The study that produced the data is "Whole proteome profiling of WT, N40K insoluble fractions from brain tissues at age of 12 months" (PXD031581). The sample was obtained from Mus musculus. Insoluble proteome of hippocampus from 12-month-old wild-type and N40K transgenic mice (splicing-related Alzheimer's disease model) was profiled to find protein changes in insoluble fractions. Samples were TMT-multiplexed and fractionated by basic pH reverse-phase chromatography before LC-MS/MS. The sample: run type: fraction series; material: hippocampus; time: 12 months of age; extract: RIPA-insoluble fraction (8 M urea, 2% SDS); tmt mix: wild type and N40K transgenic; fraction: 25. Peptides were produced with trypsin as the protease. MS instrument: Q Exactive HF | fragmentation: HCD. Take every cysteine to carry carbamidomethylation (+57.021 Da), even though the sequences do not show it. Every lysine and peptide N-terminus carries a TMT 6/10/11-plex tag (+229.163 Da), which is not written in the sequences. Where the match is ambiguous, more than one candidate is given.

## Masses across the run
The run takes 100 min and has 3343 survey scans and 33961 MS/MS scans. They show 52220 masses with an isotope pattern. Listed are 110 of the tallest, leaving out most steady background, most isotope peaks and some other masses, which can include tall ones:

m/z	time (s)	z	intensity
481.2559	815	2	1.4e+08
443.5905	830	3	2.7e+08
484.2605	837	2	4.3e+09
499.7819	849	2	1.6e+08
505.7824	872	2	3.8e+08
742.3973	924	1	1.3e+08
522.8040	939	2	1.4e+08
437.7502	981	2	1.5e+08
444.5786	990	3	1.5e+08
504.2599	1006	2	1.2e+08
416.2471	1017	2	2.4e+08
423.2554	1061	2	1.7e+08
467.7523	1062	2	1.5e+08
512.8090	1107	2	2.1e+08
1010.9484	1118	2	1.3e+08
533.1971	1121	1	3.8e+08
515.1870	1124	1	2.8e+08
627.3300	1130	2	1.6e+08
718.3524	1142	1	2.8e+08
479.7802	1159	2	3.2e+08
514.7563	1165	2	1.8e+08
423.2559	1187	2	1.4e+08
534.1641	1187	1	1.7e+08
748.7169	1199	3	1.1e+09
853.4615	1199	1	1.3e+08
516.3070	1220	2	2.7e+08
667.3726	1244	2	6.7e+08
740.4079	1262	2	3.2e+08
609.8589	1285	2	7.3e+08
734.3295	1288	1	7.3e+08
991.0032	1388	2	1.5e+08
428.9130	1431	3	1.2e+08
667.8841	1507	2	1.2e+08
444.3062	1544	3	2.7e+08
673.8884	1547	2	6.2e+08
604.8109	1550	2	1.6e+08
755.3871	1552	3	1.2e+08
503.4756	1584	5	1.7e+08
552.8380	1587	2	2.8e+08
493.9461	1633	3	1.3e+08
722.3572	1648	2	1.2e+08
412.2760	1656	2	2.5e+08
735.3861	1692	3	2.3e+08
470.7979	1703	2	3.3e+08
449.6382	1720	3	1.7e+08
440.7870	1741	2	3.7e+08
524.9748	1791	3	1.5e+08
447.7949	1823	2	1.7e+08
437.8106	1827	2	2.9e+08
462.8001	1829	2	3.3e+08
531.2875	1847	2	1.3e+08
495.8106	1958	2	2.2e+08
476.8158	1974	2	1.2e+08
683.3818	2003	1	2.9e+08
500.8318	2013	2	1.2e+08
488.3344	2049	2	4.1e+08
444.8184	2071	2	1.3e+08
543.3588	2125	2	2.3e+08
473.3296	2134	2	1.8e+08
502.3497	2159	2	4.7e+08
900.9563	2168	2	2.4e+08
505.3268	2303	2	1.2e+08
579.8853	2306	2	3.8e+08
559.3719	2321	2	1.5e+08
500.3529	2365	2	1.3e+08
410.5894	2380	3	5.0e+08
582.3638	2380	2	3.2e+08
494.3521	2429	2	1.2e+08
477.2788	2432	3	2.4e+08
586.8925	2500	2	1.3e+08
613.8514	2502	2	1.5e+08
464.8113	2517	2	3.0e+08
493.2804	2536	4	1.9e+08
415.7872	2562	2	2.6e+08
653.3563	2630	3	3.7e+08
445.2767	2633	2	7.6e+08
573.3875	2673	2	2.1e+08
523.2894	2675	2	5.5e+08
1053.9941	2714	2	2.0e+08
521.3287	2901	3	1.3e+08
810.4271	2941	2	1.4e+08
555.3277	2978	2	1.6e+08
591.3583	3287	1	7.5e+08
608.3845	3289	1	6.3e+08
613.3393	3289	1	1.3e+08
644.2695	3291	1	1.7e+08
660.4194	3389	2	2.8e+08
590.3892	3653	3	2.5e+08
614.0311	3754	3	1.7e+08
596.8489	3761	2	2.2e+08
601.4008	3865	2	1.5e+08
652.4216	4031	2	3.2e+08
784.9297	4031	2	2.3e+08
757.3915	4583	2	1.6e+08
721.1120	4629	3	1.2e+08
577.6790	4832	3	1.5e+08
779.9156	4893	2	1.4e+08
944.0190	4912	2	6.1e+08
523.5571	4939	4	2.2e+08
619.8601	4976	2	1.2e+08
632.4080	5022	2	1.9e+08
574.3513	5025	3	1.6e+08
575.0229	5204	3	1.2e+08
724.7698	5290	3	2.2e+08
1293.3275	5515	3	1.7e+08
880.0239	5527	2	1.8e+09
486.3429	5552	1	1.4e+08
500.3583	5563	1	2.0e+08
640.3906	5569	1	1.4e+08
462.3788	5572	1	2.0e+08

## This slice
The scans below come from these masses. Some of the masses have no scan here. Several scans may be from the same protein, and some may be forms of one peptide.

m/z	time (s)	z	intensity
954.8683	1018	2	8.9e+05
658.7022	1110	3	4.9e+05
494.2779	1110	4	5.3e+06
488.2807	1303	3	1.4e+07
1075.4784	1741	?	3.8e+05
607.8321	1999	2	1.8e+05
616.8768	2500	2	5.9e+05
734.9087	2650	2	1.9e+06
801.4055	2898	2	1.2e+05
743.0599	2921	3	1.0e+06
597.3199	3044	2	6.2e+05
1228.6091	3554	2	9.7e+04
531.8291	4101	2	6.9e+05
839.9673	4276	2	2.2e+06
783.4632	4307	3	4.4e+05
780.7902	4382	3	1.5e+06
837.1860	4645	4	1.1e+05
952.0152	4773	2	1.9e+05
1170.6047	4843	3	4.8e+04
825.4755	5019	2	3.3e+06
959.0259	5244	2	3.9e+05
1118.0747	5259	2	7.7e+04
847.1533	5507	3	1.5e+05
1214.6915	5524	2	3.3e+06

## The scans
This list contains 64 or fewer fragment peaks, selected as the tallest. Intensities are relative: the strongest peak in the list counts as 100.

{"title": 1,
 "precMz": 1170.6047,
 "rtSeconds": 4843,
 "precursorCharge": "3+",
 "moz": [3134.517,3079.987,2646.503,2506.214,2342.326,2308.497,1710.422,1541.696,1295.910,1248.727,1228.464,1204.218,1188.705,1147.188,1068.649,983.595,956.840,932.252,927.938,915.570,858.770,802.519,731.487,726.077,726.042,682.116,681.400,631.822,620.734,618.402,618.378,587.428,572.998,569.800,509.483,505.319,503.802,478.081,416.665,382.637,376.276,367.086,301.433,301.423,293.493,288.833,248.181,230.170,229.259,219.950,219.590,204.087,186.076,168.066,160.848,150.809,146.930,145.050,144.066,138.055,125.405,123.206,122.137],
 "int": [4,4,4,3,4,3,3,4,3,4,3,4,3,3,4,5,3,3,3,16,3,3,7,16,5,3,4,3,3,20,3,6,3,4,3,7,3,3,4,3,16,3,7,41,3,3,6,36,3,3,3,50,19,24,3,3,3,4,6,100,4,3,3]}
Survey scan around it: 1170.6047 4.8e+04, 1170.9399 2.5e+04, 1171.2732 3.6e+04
Matches:
1. KTN[Glycan:HexNAc2Hex5]LTTFNPSILEK 90%
Protein: Alpha-N-acetylneuraminate alpha-2,8-sialyltransferase ST8SIA3 (St8sia3, Q64689)
Peak annotations: 376.276 [y1]; 505.319 [y2]; 618.402 [y3]; 731.487 [y4]; 915.570 [y6]; 587.428 [b1]; 802.519 [b3]; 681.400 [b8-NH3++]; 138.055 [oxonium HexNAc fragment]; 144.066 [oxonium HexNAc fragment]; 168.066 [oxonium HexNAc-2H2O]; 186.076 [oxonium HexNAc-H2O]; 204.087 [oxonium HexNAc]; 1147.188 [Y0++]; 1248.727 [Y1++]; 230.170 [intact tag]

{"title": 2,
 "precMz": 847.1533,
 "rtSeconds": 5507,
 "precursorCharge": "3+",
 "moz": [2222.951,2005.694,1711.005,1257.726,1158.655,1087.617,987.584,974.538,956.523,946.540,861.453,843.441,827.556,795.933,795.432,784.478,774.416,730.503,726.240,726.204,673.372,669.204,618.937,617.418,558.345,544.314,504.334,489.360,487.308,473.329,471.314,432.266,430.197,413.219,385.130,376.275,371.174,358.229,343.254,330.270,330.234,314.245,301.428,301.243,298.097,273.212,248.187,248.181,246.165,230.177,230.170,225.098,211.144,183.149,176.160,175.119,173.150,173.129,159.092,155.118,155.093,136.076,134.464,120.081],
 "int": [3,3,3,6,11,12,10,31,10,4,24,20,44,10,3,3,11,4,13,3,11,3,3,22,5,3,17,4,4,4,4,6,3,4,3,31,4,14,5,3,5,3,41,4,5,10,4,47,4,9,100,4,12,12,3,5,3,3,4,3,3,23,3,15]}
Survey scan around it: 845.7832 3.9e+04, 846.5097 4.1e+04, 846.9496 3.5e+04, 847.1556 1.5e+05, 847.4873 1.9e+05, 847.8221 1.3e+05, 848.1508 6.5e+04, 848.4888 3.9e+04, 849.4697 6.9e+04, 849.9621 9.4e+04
Matches:
1. QLSDTSIIAVASHCPLLQK 99%
Protein: F-box/LRR-repeat protein 17 (Fbxl17, Q9QZN1)
Peak annotations: 376.275 [y1]; 504.334 [y2]; 617.418 [y3]; 730.503 [y4]; 827.556 [y5]; 987.584 [y6]; 358.229 [b1]; 471.314 [b2]; 558.345 [b3]; 673.372 [b4]; 774.416 [b5]; 861.453 [b6]; 974.538 [b7]; 1087.617 [b8]; 1158.655 [b9]; 1257.726 [b10]; 487.308 [y2-NH3]; 843.441 [b6-H2O]; 956.523 [b7-H2O]; 330.234 [a1]; 946.540 [a7]; 183.149 [int PL-CO]; 211.144 [int PL]; 225.098 [int SH]; 298.097 [int HC]; 371.174 [int CPL]; 385.130 [int SHC]; 230.170 [intact tag]

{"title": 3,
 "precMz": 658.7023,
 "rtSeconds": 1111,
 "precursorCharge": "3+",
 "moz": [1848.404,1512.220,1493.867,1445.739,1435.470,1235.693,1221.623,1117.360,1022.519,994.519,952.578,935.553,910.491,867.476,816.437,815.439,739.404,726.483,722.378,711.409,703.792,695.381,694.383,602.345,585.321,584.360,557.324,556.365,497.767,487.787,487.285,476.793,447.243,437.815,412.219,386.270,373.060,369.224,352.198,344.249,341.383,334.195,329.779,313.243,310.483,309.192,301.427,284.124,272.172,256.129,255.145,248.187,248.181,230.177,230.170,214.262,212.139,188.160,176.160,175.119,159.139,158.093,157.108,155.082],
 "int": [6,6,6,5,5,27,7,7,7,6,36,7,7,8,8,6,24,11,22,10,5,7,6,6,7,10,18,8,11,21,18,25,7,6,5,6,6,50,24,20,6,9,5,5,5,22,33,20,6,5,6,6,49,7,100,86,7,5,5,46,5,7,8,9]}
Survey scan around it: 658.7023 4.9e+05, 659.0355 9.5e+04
Matches:
1. RDTHPGEPEKPPR 99%
Protein: Myelin expression factor 2 (Myef2, Q8C854)
Peak annotations: 175.119 [y1]; 272.172 [y2]; 369.224 [y3]; 726.483 [y4]; 952.578 [y6]; 476.793 [y6++]; 1235.693 [y9]; 386.270 [b1]; 602.345 [b3]; 739.404 [b4]; 447.243 [b6++]; 1022.519 [b7]; 157.108 [y1-H2O]; 158.093 [y1-NH3]; 255.145 [y2-NH3]; 352.198 [y3-NH3]; 935.553 [y6-NH3]; 585.321 [b3-NH3]; 722.378 [b4-NH3]; 711.409 [a4]; 284.124 [int PGE]; 584.360 [int PEK]; 867.476 [int PGEPEK]; 230.170 [intact tag]

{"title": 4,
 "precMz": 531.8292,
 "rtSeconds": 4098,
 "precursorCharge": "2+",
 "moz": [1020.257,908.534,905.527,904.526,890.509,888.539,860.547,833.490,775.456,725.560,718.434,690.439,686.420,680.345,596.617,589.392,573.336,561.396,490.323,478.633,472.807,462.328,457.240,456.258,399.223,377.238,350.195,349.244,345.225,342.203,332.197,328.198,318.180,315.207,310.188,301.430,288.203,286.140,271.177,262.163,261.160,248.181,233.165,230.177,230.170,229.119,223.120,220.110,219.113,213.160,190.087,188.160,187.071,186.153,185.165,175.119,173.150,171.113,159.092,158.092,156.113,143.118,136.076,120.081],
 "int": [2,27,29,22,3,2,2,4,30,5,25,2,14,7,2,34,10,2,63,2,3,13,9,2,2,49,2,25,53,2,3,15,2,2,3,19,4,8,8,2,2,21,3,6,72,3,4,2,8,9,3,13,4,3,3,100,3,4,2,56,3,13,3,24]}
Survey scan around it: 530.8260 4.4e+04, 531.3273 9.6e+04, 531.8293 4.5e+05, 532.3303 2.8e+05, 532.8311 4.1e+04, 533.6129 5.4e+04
Matches:
1. FIVEGLR 98%
Protein: STE20-related kinase adapter protein alpha (Strada, Q3UUJ4)
Peak annotations: 175.119 [y1]; 288.203 [y2]; 345.225 [y3]; 573.336 [y5]; 686.420 [y6]; 377.238 [b1]; 490.323 [b2]; 589.392 [b3]; 718.434 [b4]; 775.456 [b5]; 888.539 [b6]; 158.092 [y1-NH3]; 271.177 [y2-NH3]; 328.198 [y3-NH3]; 456.258 [y4-H2O]; 457.240 [y4-NH3]; 349.244 [a1]; 462.328 [a2]; 561.396 [a3]; 690.439 [a4]; 860.547 [a6]; 143.118 [int GL-CO]; 171.113 [int GL]; 185.165 [int IV-CO]; 187.071 [int EG]; 213.160 [int IV]; 229.119 [int VE]; 286.140 [int VEG]; 342.203 [int IVE]; 399.223 [int IVEG]; 120.081 [F immonium]; 230.170 [intact tag]

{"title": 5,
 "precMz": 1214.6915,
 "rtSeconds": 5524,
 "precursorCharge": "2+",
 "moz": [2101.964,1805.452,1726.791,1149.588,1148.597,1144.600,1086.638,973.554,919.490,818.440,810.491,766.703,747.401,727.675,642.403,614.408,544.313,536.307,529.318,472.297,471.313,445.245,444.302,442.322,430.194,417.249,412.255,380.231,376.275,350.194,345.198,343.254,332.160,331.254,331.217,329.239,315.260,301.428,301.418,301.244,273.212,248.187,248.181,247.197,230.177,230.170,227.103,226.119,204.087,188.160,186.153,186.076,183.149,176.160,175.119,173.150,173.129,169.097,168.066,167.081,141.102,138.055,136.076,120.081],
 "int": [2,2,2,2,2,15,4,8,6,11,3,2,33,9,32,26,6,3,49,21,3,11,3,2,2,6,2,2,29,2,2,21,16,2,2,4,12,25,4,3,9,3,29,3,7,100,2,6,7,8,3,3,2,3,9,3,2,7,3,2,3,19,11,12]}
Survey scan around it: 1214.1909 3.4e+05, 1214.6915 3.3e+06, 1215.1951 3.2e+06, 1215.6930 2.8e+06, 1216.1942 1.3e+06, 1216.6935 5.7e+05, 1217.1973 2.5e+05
Matches:
1. LEGIPAYIVVPQTAPNCK 99%
Protein: Serine racemase (Srr, Q9QZX7)
Peak annotations: 376.275 [y1]; 536.307 [y2]; 747.401 [y4]; 818.440 [y5]; 919.490 [y6]; 1144.600 [y8]; 343.254 [b1]; 472.297 [b2]; 529.318 [b3]; 642.403 [b4]; 810.491 [b6]; 973.554 [b7]; 1086.638 [b8]; 315.260 [a1]; 444.302 [a2]; 614.408 [a4]; 332.160 [int PAY]; 445.245 [int IPAY]; 544.313 [int PAYIV]; 136.076 [Y immonium]; 230.170 [intact tag]

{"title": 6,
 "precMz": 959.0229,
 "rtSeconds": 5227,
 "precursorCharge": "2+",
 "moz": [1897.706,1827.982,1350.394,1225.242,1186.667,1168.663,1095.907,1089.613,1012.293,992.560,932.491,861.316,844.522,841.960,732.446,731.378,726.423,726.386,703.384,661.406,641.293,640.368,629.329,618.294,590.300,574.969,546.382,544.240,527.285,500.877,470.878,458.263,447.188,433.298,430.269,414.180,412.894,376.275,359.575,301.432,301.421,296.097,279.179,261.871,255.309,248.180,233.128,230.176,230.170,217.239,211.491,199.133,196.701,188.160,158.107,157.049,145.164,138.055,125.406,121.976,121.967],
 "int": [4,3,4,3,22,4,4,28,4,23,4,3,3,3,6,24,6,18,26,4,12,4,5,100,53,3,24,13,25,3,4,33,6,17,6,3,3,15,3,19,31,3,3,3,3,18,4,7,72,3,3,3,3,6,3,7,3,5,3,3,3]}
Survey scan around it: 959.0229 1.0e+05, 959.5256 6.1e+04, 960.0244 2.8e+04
Matches:
1. PMCIPPPYADLGK 99%
Protein: Non-selective voltage-gated ion channel VDAC2 (Vdac2, Q60930)
Peak annotations: 376.275 [y1]; 433.298 [y2]; 546.382 [y3]; 661.406 [y4]; 732.446 [y5]; 992.560 [y7]; 1089.613 [y8]; 1186.667 [y9]; 458.263 [b2]; 618.294 [b3]; 731.378 [b4]; 1168.663 [y9-H2O]; 430.269 [a2]; 590.300 [a3]; 703.384 [a4]; 447.188 [int PYAD]; 544.240 [int PPYAD]; 641.293 [int PPPYAD]; 230.170 [intact tag]

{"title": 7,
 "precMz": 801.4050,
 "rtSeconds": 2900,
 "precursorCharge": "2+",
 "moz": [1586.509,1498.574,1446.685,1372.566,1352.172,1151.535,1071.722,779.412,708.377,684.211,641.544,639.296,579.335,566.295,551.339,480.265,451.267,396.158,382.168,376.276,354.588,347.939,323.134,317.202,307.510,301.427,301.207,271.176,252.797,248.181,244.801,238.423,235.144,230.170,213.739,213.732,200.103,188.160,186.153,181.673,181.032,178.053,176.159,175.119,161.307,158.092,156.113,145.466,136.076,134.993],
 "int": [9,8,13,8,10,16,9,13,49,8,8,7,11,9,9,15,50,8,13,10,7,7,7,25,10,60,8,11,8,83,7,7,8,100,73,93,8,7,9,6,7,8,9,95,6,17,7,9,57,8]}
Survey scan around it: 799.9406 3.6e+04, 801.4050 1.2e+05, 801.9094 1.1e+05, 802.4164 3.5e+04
Matches:
1. SYVEAQEDYLR 99%
Protein: Nuclear receptor corepressor 2 (Ncor2, Q9WU42)
Peak annotations: 175.119 [y1]; 451.267 [y3]; 566.295 [y4]; 317.202 [b1]; 480.265 [b2]; 579.335 [b3]; 708.377 [b4]; 779.412 [b5]; 1151.535 [b8]; 158.092 [y1-NH3]; 271.176 [y2-NH3]; 551.339 [a3]; 136.076 [Y immonium]; 230.170 [intact tag]

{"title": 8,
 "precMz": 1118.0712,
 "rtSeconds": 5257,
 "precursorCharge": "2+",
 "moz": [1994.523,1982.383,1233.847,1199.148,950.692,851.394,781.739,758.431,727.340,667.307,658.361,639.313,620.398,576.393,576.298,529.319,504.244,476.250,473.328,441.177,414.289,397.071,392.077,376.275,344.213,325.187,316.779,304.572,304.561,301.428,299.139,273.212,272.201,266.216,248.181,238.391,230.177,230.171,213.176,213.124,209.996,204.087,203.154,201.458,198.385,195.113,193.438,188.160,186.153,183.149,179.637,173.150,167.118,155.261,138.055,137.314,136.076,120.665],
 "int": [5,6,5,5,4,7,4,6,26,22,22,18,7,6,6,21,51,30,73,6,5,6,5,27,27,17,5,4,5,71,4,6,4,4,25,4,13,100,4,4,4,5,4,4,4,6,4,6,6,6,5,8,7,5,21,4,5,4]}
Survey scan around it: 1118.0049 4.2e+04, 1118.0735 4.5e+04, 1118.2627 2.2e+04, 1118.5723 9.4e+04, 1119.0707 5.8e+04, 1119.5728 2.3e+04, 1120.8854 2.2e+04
Matches:
1. NCYPSPLNYYNFPK 99%
Protein: Methionine aminopeptidase 1 (Metap1, Q8BP48)
Peak annotations: 376.275 [y1]; 473.328 [y2]; 620.398 [y3]; 344.213 [b1]; 504.244 [b2]; 667.307 [b3]; 851.394 [b5]; 476.250 [a2]; 639.313 [a3]; 325.187 [int PLN]; 441.177 [int NYY]; 136.076 [Y immonium]; 230.171 [intact tag]

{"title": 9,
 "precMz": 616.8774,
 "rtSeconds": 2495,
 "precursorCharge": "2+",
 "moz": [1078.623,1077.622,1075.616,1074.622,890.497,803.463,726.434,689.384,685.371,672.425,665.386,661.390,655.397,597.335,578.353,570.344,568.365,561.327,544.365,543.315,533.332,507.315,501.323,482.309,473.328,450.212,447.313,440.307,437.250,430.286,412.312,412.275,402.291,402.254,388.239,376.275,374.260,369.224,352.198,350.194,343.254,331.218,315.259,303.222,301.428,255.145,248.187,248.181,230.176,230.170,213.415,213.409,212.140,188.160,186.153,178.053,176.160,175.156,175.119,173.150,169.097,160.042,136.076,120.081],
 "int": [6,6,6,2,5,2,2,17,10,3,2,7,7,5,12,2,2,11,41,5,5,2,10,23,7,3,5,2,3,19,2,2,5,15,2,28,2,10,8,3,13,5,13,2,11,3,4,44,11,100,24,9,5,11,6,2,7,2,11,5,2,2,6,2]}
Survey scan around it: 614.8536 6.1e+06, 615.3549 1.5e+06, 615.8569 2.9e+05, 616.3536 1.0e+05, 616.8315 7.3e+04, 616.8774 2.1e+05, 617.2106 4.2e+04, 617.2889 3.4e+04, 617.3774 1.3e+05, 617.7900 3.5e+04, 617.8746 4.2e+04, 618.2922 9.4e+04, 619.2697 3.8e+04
Matches:
1. LSMQPAK 99%
Protein: Nuclear receptor coactivator 1 (Ncoa1, P70365)
Peak annotations: 376.275 [y1]; 447.313 [y2]; 544.365 [y3]; 672.425 [y4]; 803.463 [y5]; 890.497 [y6]; 343.254 [b1]; 430.286 [b2]; 561.327 [b3]; 689.384 [b4]; 655.397 [y4-NH3]; 412.275 [b2-H2O]; 543.315 [b3-H2O]; 315.259 [a1]; 402.291 [a2]; 533.332 [a3]; 661.390 [a4]; 230.170 [intact tag]

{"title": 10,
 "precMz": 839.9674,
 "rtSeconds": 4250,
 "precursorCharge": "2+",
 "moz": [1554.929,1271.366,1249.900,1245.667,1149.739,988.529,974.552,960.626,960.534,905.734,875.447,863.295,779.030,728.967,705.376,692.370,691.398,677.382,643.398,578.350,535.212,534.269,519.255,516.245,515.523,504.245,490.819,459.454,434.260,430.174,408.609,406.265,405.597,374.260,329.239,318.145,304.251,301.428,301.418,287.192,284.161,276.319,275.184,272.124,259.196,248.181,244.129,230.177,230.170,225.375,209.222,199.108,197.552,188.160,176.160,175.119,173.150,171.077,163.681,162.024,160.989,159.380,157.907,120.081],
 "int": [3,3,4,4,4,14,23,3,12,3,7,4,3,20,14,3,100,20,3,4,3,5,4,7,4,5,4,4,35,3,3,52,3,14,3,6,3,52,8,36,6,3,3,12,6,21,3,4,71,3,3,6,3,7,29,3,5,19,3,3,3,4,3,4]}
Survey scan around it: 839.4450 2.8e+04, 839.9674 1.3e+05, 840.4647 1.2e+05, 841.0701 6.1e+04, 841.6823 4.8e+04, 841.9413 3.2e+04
Matches: none found

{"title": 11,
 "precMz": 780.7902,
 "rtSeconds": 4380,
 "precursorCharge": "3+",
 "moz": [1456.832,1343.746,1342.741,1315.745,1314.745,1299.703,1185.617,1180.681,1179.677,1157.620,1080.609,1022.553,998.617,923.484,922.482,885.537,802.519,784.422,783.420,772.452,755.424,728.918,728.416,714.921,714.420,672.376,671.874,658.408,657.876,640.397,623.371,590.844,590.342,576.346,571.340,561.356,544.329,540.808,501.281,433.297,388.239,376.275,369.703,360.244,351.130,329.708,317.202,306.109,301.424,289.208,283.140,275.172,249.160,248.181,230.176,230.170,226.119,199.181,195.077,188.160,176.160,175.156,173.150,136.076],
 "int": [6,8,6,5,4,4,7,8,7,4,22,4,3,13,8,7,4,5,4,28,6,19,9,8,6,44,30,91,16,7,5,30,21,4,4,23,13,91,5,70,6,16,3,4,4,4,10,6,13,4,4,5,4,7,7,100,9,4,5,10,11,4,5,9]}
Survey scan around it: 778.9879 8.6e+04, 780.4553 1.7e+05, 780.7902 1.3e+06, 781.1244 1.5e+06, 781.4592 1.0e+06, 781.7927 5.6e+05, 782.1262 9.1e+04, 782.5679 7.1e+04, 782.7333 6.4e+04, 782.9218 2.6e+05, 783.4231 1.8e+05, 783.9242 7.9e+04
Matches:
1. SAGKYDVYLINPQGK 99%
Protein: Methyl-CpG-binding protein 2 (Mecp2, Q9Z2D6)
Peak annotations: 376.275 [y1]; 433.297 [y2]; 561.356 [y3]; 658.408 [y4]; 329.708 [y4++]; 772.452 [y5]; 885.537 [y6]; 998.617 [y7]; 317.202 [b1]; 388.239 [b2]; 802.519 [b4]; 1080.609 [b6]; 540.808 [b6++]; 1179.677 [b7]; 590.342 [b7++]; 1342.741 [b8]; 671.874 [b8++]; 728.416 [b9++]; 544.329 [y3-NH3]; 640.397 [y4-H2O]; 755.424 [y5-NH3]; 289.208 [a1]; 360.244 [a2]; 1314.745 [a8]; 226.119 [int PQ]; 283.140 [int PQG]; 136.076 [Y immonium]; 230.170 [intact tag]; 590.844 [b7++ M+1]; 672.376 [b8++ M+1]; 1180.681 [b7 M+1]; 1315.745 [a8 M+1]; 1343.746 [b8 M+1]

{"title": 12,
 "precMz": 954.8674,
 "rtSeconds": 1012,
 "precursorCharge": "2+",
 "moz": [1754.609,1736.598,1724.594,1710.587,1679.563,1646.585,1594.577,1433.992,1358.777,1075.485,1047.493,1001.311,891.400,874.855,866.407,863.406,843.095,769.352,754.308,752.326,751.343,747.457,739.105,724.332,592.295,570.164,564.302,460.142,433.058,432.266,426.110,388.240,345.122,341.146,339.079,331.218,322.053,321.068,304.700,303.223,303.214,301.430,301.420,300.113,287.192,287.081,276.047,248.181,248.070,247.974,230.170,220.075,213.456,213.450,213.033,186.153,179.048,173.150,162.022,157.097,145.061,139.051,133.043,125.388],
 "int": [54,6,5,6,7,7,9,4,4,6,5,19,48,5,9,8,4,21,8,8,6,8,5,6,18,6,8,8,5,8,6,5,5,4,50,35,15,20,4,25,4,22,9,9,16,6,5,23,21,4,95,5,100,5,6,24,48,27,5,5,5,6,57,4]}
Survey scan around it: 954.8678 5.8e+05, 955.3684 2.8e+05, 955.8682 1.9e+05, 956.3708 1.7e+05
Matches:
1. TTCCRPSCSSGSCC 99%
Protein: Keratin associated protein 4-9 (Krtap4-9, B1AQA9) (or a close relative), a common contaminant
Peak annotations: 179.048 [y1]; 339.079 [y2]; 426.110 [y3]; 570.164 [y5]; 1001.311 [y9]; 331.218 [b1]; 432.266 [b2]; 592.295 [b3]; 752.326 [b4]; 321.068 [y2-H2O]; 891.400 [b5-NH3]; 1075.485 [b7-NH3]; 303.223 [a1]; 564.302 [a3]; 724.332 [a4]; 345.122 [int PSC]; 133.043 [C(cam) immonium]; 230.170 [intact tag]

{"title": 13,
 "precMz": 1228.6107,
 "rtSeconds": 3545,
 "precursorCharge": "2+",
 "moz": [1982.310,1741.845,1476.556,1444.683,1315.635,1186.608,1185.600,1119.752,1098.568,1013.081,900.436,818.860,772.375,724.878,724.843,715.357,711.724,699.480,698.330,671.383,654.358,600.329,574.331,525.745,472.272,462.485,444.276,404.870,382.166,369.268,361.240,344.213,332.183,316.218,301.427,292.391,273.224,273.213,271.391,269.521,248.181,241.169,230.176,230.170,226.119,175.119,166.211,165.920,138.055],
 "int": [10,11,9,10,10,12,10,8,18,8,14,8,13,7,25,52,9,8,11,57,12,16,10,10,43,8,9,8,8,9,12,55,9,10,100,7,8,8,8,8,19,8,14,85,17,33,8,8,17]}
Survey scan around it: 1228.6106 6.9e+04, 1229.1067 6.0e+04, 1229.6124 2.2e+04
Matches:
1. NQQDGQLEESPGSWPGAGTIR 99%
Protein: Mannose-1-phosphate guanylyltransferase regulatory subunit alpha (Gmppa, Q922H4)
Peak annotations: 175.119 [y1]; 574.331 [y6]; 671.383 [y7]; 1098.568 [y11]; 1185.600 [y12]; 1741.845 [y17]; 344.213 [b1]; 472.272 [b2]; 600.329 [b3]; 715.357 [b4]; 772.375 [b5]; 900.436 [b6]; 654.358 [y7-NH3]; 698.330 [b4-NH3]; 316.218 [a1]; 444.276 [a2]; 226.119 [int PGA]; 230.170 [intact tag]; 1186.608 [y12 M+1]

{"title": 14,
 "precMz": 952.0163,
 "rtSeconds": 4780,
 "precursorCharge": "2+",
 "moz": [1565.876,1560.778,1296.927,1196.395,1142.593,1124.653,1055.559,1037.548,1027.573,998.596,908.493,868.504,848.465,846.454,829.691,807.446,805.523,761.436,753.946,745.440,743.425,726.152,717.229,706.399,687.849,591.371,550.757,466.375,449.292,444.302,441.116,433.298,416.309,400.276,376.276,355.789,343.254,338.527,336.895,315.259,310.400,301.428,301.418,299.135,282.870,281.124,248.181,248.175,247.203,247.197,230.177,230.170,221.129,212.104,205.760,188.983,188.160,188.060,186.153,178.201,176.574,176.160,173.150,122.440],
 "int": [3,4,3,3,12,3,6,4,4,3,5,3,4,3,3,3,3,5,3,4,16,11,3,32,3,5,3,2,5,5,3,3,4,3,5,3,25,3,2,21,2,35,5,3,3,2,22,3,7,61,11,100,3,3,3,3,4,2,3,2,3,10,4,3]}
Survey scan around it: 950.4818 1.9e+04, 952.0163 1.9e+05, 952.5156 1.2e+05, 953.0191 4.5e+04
Matches:
1. LTFDTTFSP[Oxidation]NTGK 70%
Protein: Non-selective voltage-gated ion channel VDAC2 (Vdac2, Q60930), if the peptide is right
Peak annotations: 376.276 [y1]; 433.298 [y2]; 761.436 [y5]; 848.465 [y6]; 1560.778 [y12]; 343.254 [b1]; 444.302 [b2]; 591.371 [b3]; 706.399 [b4]; 807.446 [b5]; 908.493 [b6]; 1055.559 [b7]; 1142.593 [b8]; 743.425 [y5-H2O]; 1037.548 [b7-H2O]; 315.259 [a1]; 416.309 [a2]; 1027.573 [a7]; 230.170 [intact tag]

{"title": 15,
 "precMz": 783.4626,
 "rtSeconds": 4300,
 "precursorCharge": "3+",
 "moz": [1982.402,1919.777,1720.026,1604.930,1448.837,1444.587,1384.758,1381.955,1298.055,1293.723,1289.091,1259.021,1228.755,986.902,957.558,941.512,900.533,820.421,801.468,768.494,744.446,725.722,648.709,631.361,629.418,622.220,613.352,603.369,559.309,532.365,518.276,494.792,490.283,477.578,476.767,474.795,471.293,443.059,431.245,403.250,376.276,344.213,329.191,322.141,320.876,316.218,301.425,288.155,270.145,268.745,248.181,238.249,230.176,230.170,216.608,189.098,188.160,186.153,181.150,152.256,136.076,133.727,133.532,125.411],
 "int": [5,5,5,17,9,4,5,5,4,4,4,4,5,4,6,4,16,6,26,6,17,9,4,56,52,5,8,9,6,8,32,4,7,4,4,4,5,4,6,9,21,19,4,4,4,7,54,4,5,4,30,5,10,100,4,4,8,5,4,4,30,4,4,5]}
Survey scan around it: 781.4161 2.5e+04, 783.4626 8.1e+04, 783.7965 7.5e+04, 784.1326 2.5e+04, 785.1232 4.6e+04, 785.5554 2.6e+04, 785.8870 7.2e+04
Matches:
1. NSSLIGVGYTQTLRPGVK 99%
Protein: Non-selective voltage-gated ion channel VDAC2 (Vdac2, Q60930)
Peak annotations: 376.276 [y1]; 532.365 [y3]; 629.418 [y4]; 1228.755 [y9]; 1448.837 [y11]; 1604.930 [y13]; 344.213 [b1]; 431.245 [b2]; 518.276 [b3]; 631.361 [b4]; 744.446 [b5]; 801.468 [b6]; 900.533 [b7]; 957.558 [b8]; 768.494 [y5-NH3]; 613.352 [b4-H2O]; 316.218 [a1]; 403.250 [a2]; 490.283 [a3]; 603.369 [a4]; 270.145 [int SSL-H2O]; 288.155 [int SSL]; 322.141 [int GYT]; 136.076 [Y immonium]; 230.170 [intact tag]

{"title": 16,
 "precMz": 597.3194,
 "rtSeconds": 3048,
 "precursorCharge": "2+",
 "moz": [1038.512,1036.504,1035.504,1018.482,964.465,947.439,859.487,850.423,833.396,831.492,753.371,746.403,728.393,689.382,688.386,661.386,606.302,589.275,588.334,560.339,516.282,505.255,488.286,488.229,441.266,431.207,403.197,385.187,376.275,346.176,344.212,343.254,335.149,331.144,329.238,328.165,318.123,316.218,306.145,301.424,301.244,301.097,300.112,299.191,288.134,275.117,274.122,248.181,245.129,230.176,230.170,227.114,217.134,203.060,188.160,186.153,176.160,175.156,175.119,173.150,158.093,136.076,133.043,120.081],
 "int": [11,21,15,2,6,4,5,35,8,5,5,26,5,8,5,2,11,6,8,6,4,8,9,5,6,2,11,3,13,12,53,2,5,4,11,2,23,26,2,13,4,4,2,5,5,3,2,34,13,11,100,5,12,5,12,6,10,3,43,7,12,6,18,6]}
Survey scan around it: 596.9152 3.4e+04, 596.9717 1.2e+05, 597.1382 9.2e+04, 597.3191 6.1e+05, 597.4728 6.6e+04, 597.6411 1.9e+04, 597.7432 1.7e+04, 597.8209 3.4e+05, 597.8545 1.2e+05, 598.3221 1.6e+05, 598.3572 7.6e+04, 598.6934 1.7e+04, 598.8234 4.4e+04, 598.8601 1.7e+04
Matches:
1. NPFTGLCR 99%
Protein: Diacylglycerol lipase-beta (Daglb, Q91WC9)
Peak annotations: 175.119 [y1]; 335.149 [y2]; 505.255 [y4]; 606.302 [y5]; 753.371 [y6]; 850.423 [y7]; 344.212 [b1]; 441.266 [b2]; 588.334 [b3]; 689.382 [b4]; 746.403 [b5]; 859.487 [b6]; 158.093 [y1-NH3]; 318.123 [y2-NH3]; 431.207 [y3-NH3]; 488.229 [y4-NH3]; 589.275 [y5-NH3]; 833.396 [y7-NH3]; 728.393 [b5-H2O]; 316.218 [a1]; 560.339 [a3]; 661.386 [a4]; 831.492 [a6]; 217.134 [int PF-CO]; 245.129 [int PF]; 274.122 [int LC]; 288.134 [int FTG-H2O]; 306.145 [int FTG]; 328.165 [int PFT-H2O]; 331.144 [int GLC]; 346.176 [int PFT]; 403.197 [int PFTG]; 516.282 [int PFTGL]; 120.081 [F immonium]; 133.043 [C(cam) immonium]; 230.170 [intact tag]

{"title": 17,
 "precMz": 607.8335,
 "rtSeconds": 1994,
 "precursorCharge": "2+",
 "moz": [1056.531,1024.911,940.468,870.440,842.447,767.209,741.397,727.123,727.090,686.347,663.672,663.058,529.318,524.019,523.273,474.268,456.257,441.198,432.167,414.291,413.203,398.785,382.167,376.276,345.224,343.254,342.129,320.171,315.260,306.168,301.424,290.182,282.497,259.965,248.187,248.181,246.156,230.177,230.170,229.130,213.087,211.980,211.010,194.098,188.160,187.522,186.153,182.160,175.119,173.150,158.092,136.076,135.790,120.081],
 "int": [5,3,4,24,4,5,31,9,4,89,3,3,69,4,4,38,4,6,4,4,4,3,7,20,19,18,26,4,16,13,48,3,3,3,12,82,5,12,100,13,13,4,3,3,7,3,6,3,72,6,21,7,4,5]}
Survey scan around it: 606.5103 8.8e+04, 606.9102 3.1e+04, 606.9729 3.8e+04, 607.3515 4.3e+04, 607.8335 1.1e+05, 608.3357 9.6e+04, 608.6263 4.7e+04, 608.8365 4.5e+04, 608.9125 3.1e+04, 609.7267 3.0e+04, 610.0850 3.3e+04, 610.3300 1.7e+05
Matches:
1. LADPDEVAR 99%
Protein: Protein C-ets-2 (Ets2, P15037)
Peak annotations: 175.119 [y1]; 246.156 [y2]; 345.224 [y3]; 474.268 [y4]; 686.347 [y6]; 343.254 [b1]; 414.291 [b2]; 529.318 [b3]; 741.397 [b5]; 870.440 [b6]; 158.092 [y1-NH3]; 229.130 [y2-NH3]; 456.257 [y4-H2O]; 315.260 [a1]; 842.447 [a6]; 213.087 [int DP]; 342.129 [int PDE]; 441.198 [int PDEV]; 230.170 [intact tag]

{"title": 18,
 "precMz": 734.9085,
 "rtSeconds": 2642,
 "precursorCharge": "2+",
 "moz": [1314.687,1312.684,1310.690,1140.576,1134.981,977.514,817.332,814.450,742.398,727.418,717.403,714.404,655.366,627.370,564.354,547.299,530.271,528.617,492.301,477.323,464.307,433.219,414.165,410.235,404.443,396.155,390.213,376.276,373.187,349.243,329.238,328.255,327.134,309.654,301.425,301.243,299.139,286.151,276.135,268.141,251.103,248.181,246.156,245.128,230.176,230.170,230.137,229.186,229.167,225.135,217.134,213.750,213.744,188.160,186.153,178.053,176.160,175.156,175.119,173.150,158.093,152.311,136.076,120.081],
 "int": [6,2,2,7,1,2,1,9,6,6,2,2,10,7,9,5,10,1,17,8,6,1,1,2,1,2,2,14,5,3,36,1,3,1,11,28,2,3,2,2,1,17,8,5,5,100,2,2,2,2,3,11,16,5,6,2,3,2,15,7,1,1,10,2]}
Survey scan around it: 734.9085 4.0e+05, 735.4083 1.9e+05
Matches:
1. VYYSYSTK 99%
Protein: Noelin-3 (Olfm3, P63056)
Peak annotations: 376.276 [y1]; 477.323 [y2]; 564.354 [y3]; 727.418 [y4]; 814.450 [y5]; 977.514 [y6]; 1140.576 [y7]; 329.238 [b1]; 492.301 [b2]; 655.366 [b3]; 742.398 [b4]; 301.243 [a1]; 464.307 [a2]; 627.370 [a3]; 714.404 [a4]; 396.155 [int YYS-H2O]; 414.165 [int YYS]; 136.076 [Y immonium]; 230.170 [intact tag]

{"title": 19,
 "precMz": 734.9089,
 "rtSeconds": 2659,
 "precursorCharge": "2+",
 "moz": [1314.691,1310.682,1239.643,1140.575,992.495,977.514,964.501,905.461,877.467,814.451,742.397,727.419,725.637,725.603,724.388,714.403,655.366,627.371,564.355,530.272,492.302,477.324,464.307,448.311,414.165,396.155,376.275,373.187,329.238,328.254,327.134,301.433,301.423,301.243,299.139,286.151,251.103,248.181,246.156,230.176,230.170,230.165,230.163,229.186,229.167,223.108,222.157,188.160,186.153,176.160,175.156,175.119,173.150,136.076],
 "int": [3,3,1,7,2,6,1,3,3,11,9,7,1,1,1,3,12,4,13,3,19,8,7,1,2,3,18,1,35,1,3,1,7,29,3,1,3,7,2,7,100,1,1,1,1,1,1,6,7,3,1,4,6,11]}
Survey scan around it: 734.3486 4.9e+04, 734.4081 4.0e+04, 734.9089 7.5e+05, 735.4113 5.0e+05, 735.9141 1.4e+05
Same precursor as scan 18 and at about the same time. Recurring here: that scan's b4, y1, y2, y3, y4, y5, y6 and y7.
Matches:
1. VYYSYSTK 99%
Protein: Noelin-3 (Olfm3, P63056)
Peak annotations: 376.275 [y1]; 477.324 [y2]; 564.355 [y3]; 727.419 [y4]; 814.451 [y5]; 977.514 [y6]; 1140.575 [y7]; 329.238 [b1]; 492.302 [b2]; 655.366 [b3]; 742.397 [b4]; 905.461 [b5]; 992.495 [b6]; 724.388 [b4-H2O]; 301.243 [a1]; 464.307 [a2]; 627.371 [a3]; 714.403 [a4]; 877.467 [a5]; 964.501 [a6]; 223.108 [int YS-CO]; 251.103 [int YS]; 299.139 [int YY-CO]; 327.134 [int YY]; 396.155 [int YYS-H2O]; 414.165 [int YYS]; 136.076 [Y immonium]; 230.170 [intact tag]

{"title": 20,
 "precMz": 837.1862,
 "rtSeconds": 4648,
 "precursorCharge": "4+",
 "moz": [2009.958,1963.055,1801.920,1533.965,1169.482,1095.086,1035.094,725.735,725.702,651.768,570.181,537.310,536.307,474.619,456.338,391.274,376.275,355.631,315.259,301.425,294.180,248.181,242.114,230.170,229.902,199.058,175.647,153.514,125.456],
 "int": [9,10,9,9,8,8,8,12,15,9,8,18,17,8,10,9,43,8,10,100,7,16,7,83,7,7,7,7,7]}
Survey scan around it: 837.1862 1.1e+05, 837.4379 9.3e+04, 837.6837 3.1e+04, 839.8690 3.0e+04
Matches: unidentified

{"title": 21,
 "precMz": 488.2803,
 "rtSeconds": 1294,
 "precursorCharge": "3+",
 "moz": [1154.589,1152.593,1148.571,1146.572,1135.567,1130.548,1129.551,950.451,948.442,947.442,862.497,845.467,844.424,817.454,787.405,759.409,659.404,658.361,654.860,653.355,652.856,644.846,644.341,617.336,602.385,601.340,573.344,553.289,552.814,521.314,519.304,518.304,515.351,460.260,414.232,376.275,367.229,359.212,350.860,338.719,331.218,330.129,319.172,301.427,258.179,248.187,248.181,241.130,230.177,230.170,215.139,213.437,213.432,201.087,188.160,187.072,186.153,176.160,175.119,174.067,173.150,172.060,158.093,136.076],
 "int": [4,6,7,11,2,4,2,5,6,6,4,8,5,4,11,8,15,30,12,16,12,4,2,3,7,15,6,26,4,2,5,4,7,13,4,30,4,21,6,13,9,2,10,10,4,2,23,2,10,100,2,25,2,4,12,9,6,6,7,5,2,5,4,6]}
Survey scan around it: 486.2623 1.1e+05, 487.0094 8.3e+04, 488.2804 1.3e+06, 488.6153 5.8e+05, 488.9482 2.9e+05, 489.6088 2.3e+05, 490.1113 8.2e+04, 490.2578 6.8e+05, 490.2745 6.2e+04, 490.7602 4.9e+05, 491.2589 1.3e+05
Matches:
1. EELGEGSRK 99%
Protein: Trimeric intracellular cation channel type A (Tmem38a, Q3TMP8)
Peak annotations: 376.275 [y1]; 338.719 [y4++]; 862.497 [y6]; 552.814 [y8++]; 359.212 [b1]; 601.340 [b3]; 658.361 [b4]; 787.405 [b5]; 844.424 [b6]; 515.351 [y2-NH3]; 258.179 [y2-NH3++]; 602.385 [y3-NH3]; 659.404 [y4-NH3]; 845.467 [y6-NH3]; 331.218 [a1]; 460.260 [a2]; 573.344 [a3]; 759.409 [a5]; 230.170 [intact tag]

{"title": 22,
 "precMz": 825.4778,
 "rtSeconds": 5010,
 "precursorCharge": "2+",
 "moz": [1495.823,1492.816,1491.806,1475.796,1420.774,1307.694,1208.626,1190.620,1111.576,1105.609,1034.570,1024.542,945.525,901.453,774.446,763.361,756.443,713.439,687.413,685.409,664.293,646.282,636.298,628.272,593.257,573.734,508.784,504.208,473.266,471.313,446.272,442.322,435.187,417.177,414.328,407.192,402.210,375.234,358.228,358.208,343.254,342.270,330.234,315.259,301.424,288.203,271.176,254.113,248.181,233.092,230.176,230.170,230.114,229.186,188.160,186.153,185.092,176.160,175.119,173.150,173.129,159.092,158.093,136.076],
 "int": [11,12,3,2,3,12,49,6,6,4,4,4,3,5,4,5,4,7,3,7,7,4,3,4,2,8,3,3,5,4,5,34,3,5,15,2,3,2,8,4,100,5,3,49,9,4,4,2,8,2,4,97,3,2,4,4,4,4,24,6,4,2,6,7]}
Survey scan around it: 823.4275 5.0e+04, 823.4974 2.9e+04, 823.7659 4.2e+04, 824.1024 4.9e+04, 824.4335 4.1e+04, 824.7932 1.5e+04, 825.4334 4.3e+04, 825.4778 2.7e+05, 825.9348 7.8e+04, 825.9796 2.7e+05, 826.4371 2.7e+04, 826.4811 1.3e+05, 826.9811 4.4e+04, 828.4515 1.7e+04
Matches:
1. LVPSSYSAAVASLR 99%
Protein: Calcium-transporting ATPase (Atp2b4, E9Q828)
Peak annotations: 175.119 [y1]; 288.203 [y2]; 375.234 [y3]; 446.272 [y4]; 687.413 [y7]; 774.446 [y8]; 1024.542 [y10]; 1111.576 [y11]; 1208.626 [y12]; 1307.694 [y13]; 343.254 [b1]; 442.322 [b2]; 713.439 [b5]; 1034.570 [b8]; 1105.609 [b9]; 158.093 [y1-NH3]; 271.176 [y2-NH3]; 358.208 [y3-NH3]; 1190.620 [y12-H2O]; 945.525 [b7-H2O]; 315.259 [a1]; 414.328 [a2]; 185.092 [int PS]; 230.114 [int SAA]; 435.187 [int PSSY]; 593.257 [int PSSYSA]; 136.076 [Y immonium]; 230.170 [intact tag]

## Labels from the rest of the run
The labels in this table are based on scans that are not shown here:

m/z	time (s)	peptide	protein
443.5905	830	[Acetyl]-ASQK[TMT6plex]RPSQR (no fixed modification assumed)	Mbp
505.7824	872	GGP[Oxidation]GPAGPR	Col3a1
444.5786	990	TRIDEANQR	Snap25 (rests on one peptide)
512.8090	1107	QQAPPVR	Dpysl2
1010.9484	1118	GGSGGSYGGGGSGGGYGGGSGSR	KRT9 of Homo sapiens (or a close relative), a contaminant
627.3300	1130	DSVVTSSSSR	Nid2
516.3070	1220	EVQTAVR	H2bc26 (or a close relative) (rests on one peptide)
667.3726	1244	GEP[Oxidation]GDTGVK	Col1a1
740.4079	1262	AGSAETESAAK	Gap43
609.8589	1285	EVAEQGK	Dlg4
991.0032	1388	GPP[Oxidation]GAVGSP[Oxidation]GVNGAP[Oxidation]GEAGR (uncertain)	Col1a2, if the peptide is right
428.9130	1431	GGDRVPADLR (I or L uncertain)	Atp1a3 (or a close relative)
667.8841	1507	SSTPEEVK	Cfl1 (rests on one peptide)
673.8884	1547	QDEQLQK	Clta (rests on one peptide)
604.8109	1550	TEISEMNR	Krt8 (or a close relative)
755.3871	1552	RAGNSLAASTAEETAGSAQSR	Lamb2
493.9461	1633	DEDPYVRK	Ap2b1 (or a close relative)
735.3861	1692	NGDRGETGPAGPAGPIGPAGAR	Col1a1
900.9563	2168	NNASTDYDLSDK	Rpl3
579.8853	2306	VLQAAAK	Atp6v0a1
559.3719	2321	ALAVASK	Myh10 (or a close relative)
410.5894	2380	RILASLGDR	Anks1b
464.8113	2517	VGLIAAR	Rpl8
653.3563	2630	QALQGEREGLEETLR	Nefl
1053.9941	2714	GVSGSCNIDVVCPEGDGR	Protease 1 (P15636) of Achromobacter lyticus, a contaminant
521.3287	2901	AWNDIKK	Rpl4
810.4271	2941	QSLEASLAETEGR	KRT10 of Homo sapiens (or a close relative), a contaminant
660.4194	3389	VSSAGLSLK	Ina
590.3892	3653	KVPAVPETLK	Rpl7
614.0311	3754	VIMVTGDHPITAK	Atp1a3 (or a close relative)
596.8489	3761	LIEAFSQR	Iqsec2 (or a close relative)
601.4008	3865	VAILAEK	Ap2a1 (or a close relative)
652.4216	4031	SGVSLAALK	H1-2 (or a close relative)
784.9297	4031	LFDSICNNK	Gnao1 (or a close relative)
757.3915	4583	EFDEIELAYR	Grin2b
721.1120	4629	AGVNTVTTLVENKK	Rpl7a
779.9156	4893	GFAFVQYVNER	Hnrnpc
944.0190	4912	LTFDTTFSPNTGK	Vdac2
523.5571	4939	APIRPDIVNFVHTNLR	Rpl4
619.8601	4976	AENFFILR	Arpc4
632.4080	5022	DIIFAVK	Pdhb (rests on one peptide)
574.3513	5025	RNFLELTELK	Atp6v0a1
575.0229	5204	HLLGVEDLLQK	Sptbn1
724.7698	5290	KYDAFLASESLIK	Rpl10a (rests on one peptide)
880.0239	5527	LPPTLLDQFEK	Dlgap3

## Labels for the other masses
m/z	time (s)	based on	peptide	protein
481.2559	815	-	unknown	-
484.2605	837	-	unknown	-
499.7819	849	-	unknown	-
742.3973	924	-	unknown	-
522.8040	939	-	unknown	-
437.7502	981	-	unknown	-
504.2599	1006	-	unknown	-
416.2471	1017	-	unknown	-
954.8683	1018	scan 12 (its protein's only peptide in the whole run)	TTCCRPSCSSGSCC	Krtap4-9 (or a close relative), a contaminant (rests on one peptide)
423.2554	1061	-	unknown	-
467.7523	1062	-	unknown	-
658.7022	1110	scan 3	RDTHPGEPEKPPR	Myef2
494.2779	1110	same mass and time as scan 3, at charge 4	RDTHPGEPEKPPR	Myef2
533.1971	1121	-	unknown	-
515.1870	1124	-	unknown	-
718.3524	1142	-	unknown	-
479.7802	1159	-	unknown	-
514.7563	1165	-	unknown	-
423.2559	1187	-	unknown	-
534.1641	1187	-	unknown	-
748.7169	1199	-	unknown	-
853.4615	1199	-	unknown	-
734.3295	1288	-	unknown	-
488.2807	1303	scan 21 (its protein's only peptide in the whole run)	EELGEGSRK	Tmem38a (rests on one peptide)
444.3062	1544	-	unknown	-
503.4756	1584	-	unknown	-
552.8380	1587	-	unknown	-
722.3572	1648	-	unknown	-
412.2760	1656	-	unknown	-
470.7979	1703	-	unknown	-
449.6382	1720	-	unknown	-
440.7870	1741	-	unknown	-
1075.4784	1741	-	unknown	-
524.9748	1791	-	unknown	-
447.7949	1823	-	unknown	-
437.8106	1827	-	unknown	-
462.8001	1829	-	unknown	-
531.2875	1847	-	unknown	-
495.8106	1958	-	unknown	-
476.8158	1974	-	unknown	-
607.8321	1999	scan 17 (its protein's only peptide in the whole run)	LADPDEVAR	Ets2 (rests on one peptide)
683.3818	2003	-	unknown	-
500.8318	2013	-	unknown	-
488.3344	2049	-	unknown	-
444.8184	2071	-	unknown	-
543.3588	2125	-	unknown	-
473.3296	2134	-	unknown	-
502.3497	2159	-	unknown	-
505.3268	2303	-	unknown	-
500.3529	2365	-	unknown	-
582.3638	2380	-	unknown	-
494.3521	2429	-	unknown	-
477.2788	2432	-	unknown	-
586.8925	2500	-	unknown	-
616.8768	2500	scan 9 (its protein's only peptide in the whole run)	LSMQPAK	Ncoa1 (rests on one peptide)
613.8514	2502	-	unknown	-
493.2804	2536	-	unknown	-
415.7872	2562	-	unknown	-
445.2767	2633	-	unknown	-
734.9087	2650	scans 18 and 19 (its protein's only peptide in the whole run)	VYYSYSTK	Olfm3 (rests on one peptide)
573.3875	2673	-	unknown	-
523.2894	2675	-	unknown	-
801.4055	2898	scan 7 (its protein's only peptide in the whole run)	SYVEAQEDYLR	Ncor2 (rests on one peptide)
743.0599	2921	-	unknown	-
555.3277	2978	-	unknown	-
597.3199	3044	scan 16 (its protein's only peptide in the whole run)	NPFTGLCR	Daglb (rests on one peptide)
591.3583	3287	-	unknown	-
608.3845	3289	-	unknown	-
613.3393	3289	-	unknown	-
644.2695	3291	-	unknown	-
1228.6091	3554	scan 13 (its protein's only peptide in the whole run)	NQQDGQLEESPGSWPGAGTIR	Gmppa (rests on one peptide)
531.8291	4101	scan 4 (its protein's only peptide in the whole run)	FIVEGLR	Strada (rests on one peptide)
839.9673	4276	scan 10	unknown	-
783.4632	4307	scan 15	NSSLIGVGYTQTLRPGVK	Vdac2
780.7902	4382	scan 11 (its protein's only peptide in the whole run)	SAGKYDVYLINPQGK	Mecp2 (rests on one peptide)
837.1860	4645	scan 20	unknown	-
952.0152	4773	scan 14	LTFDTTFSP[Oxidation]NTGK (uncertain)	Vdac2, if the peptide is right
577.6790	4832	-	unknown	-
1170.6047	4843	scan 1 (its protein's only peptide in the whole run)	KTN[Glycan:HexNAc2Hex5]LTTFNPSILEK	St8sia3 (rests on one peptide)
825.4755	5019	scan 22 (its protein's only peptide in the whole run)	LVPSSYSAAVASLR	Atp2b4 (rests on one peptide)
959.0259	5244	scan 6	PMCIPPPYADLGK	Vdac2
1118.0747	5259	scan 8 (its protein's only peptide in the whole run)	NCYPSPLNYYNFPK	Metap1 (rests on one peptide)
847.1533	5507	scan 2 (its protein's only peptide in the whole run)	QLSDTSIIAVASHCPLLQK	Fbxl17 (rests on one peptide)
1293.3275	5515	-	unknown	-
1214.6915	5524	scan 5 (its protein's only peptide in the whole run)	LEGIPAYIVVPQTAPNCK	Srr (rests on one peptide)
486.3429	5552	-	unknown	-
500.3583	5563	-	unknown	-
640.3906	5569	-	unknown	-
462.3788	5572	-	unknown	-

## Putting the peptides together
- Scans 6 and 15: 2 peptides of Non-selective voltage-gated ion channel VDAC2 (Vdac2, Q60930). These scans cover residues 12-24 and 251-268 of its 295 residues. Scan 14 may belong here too.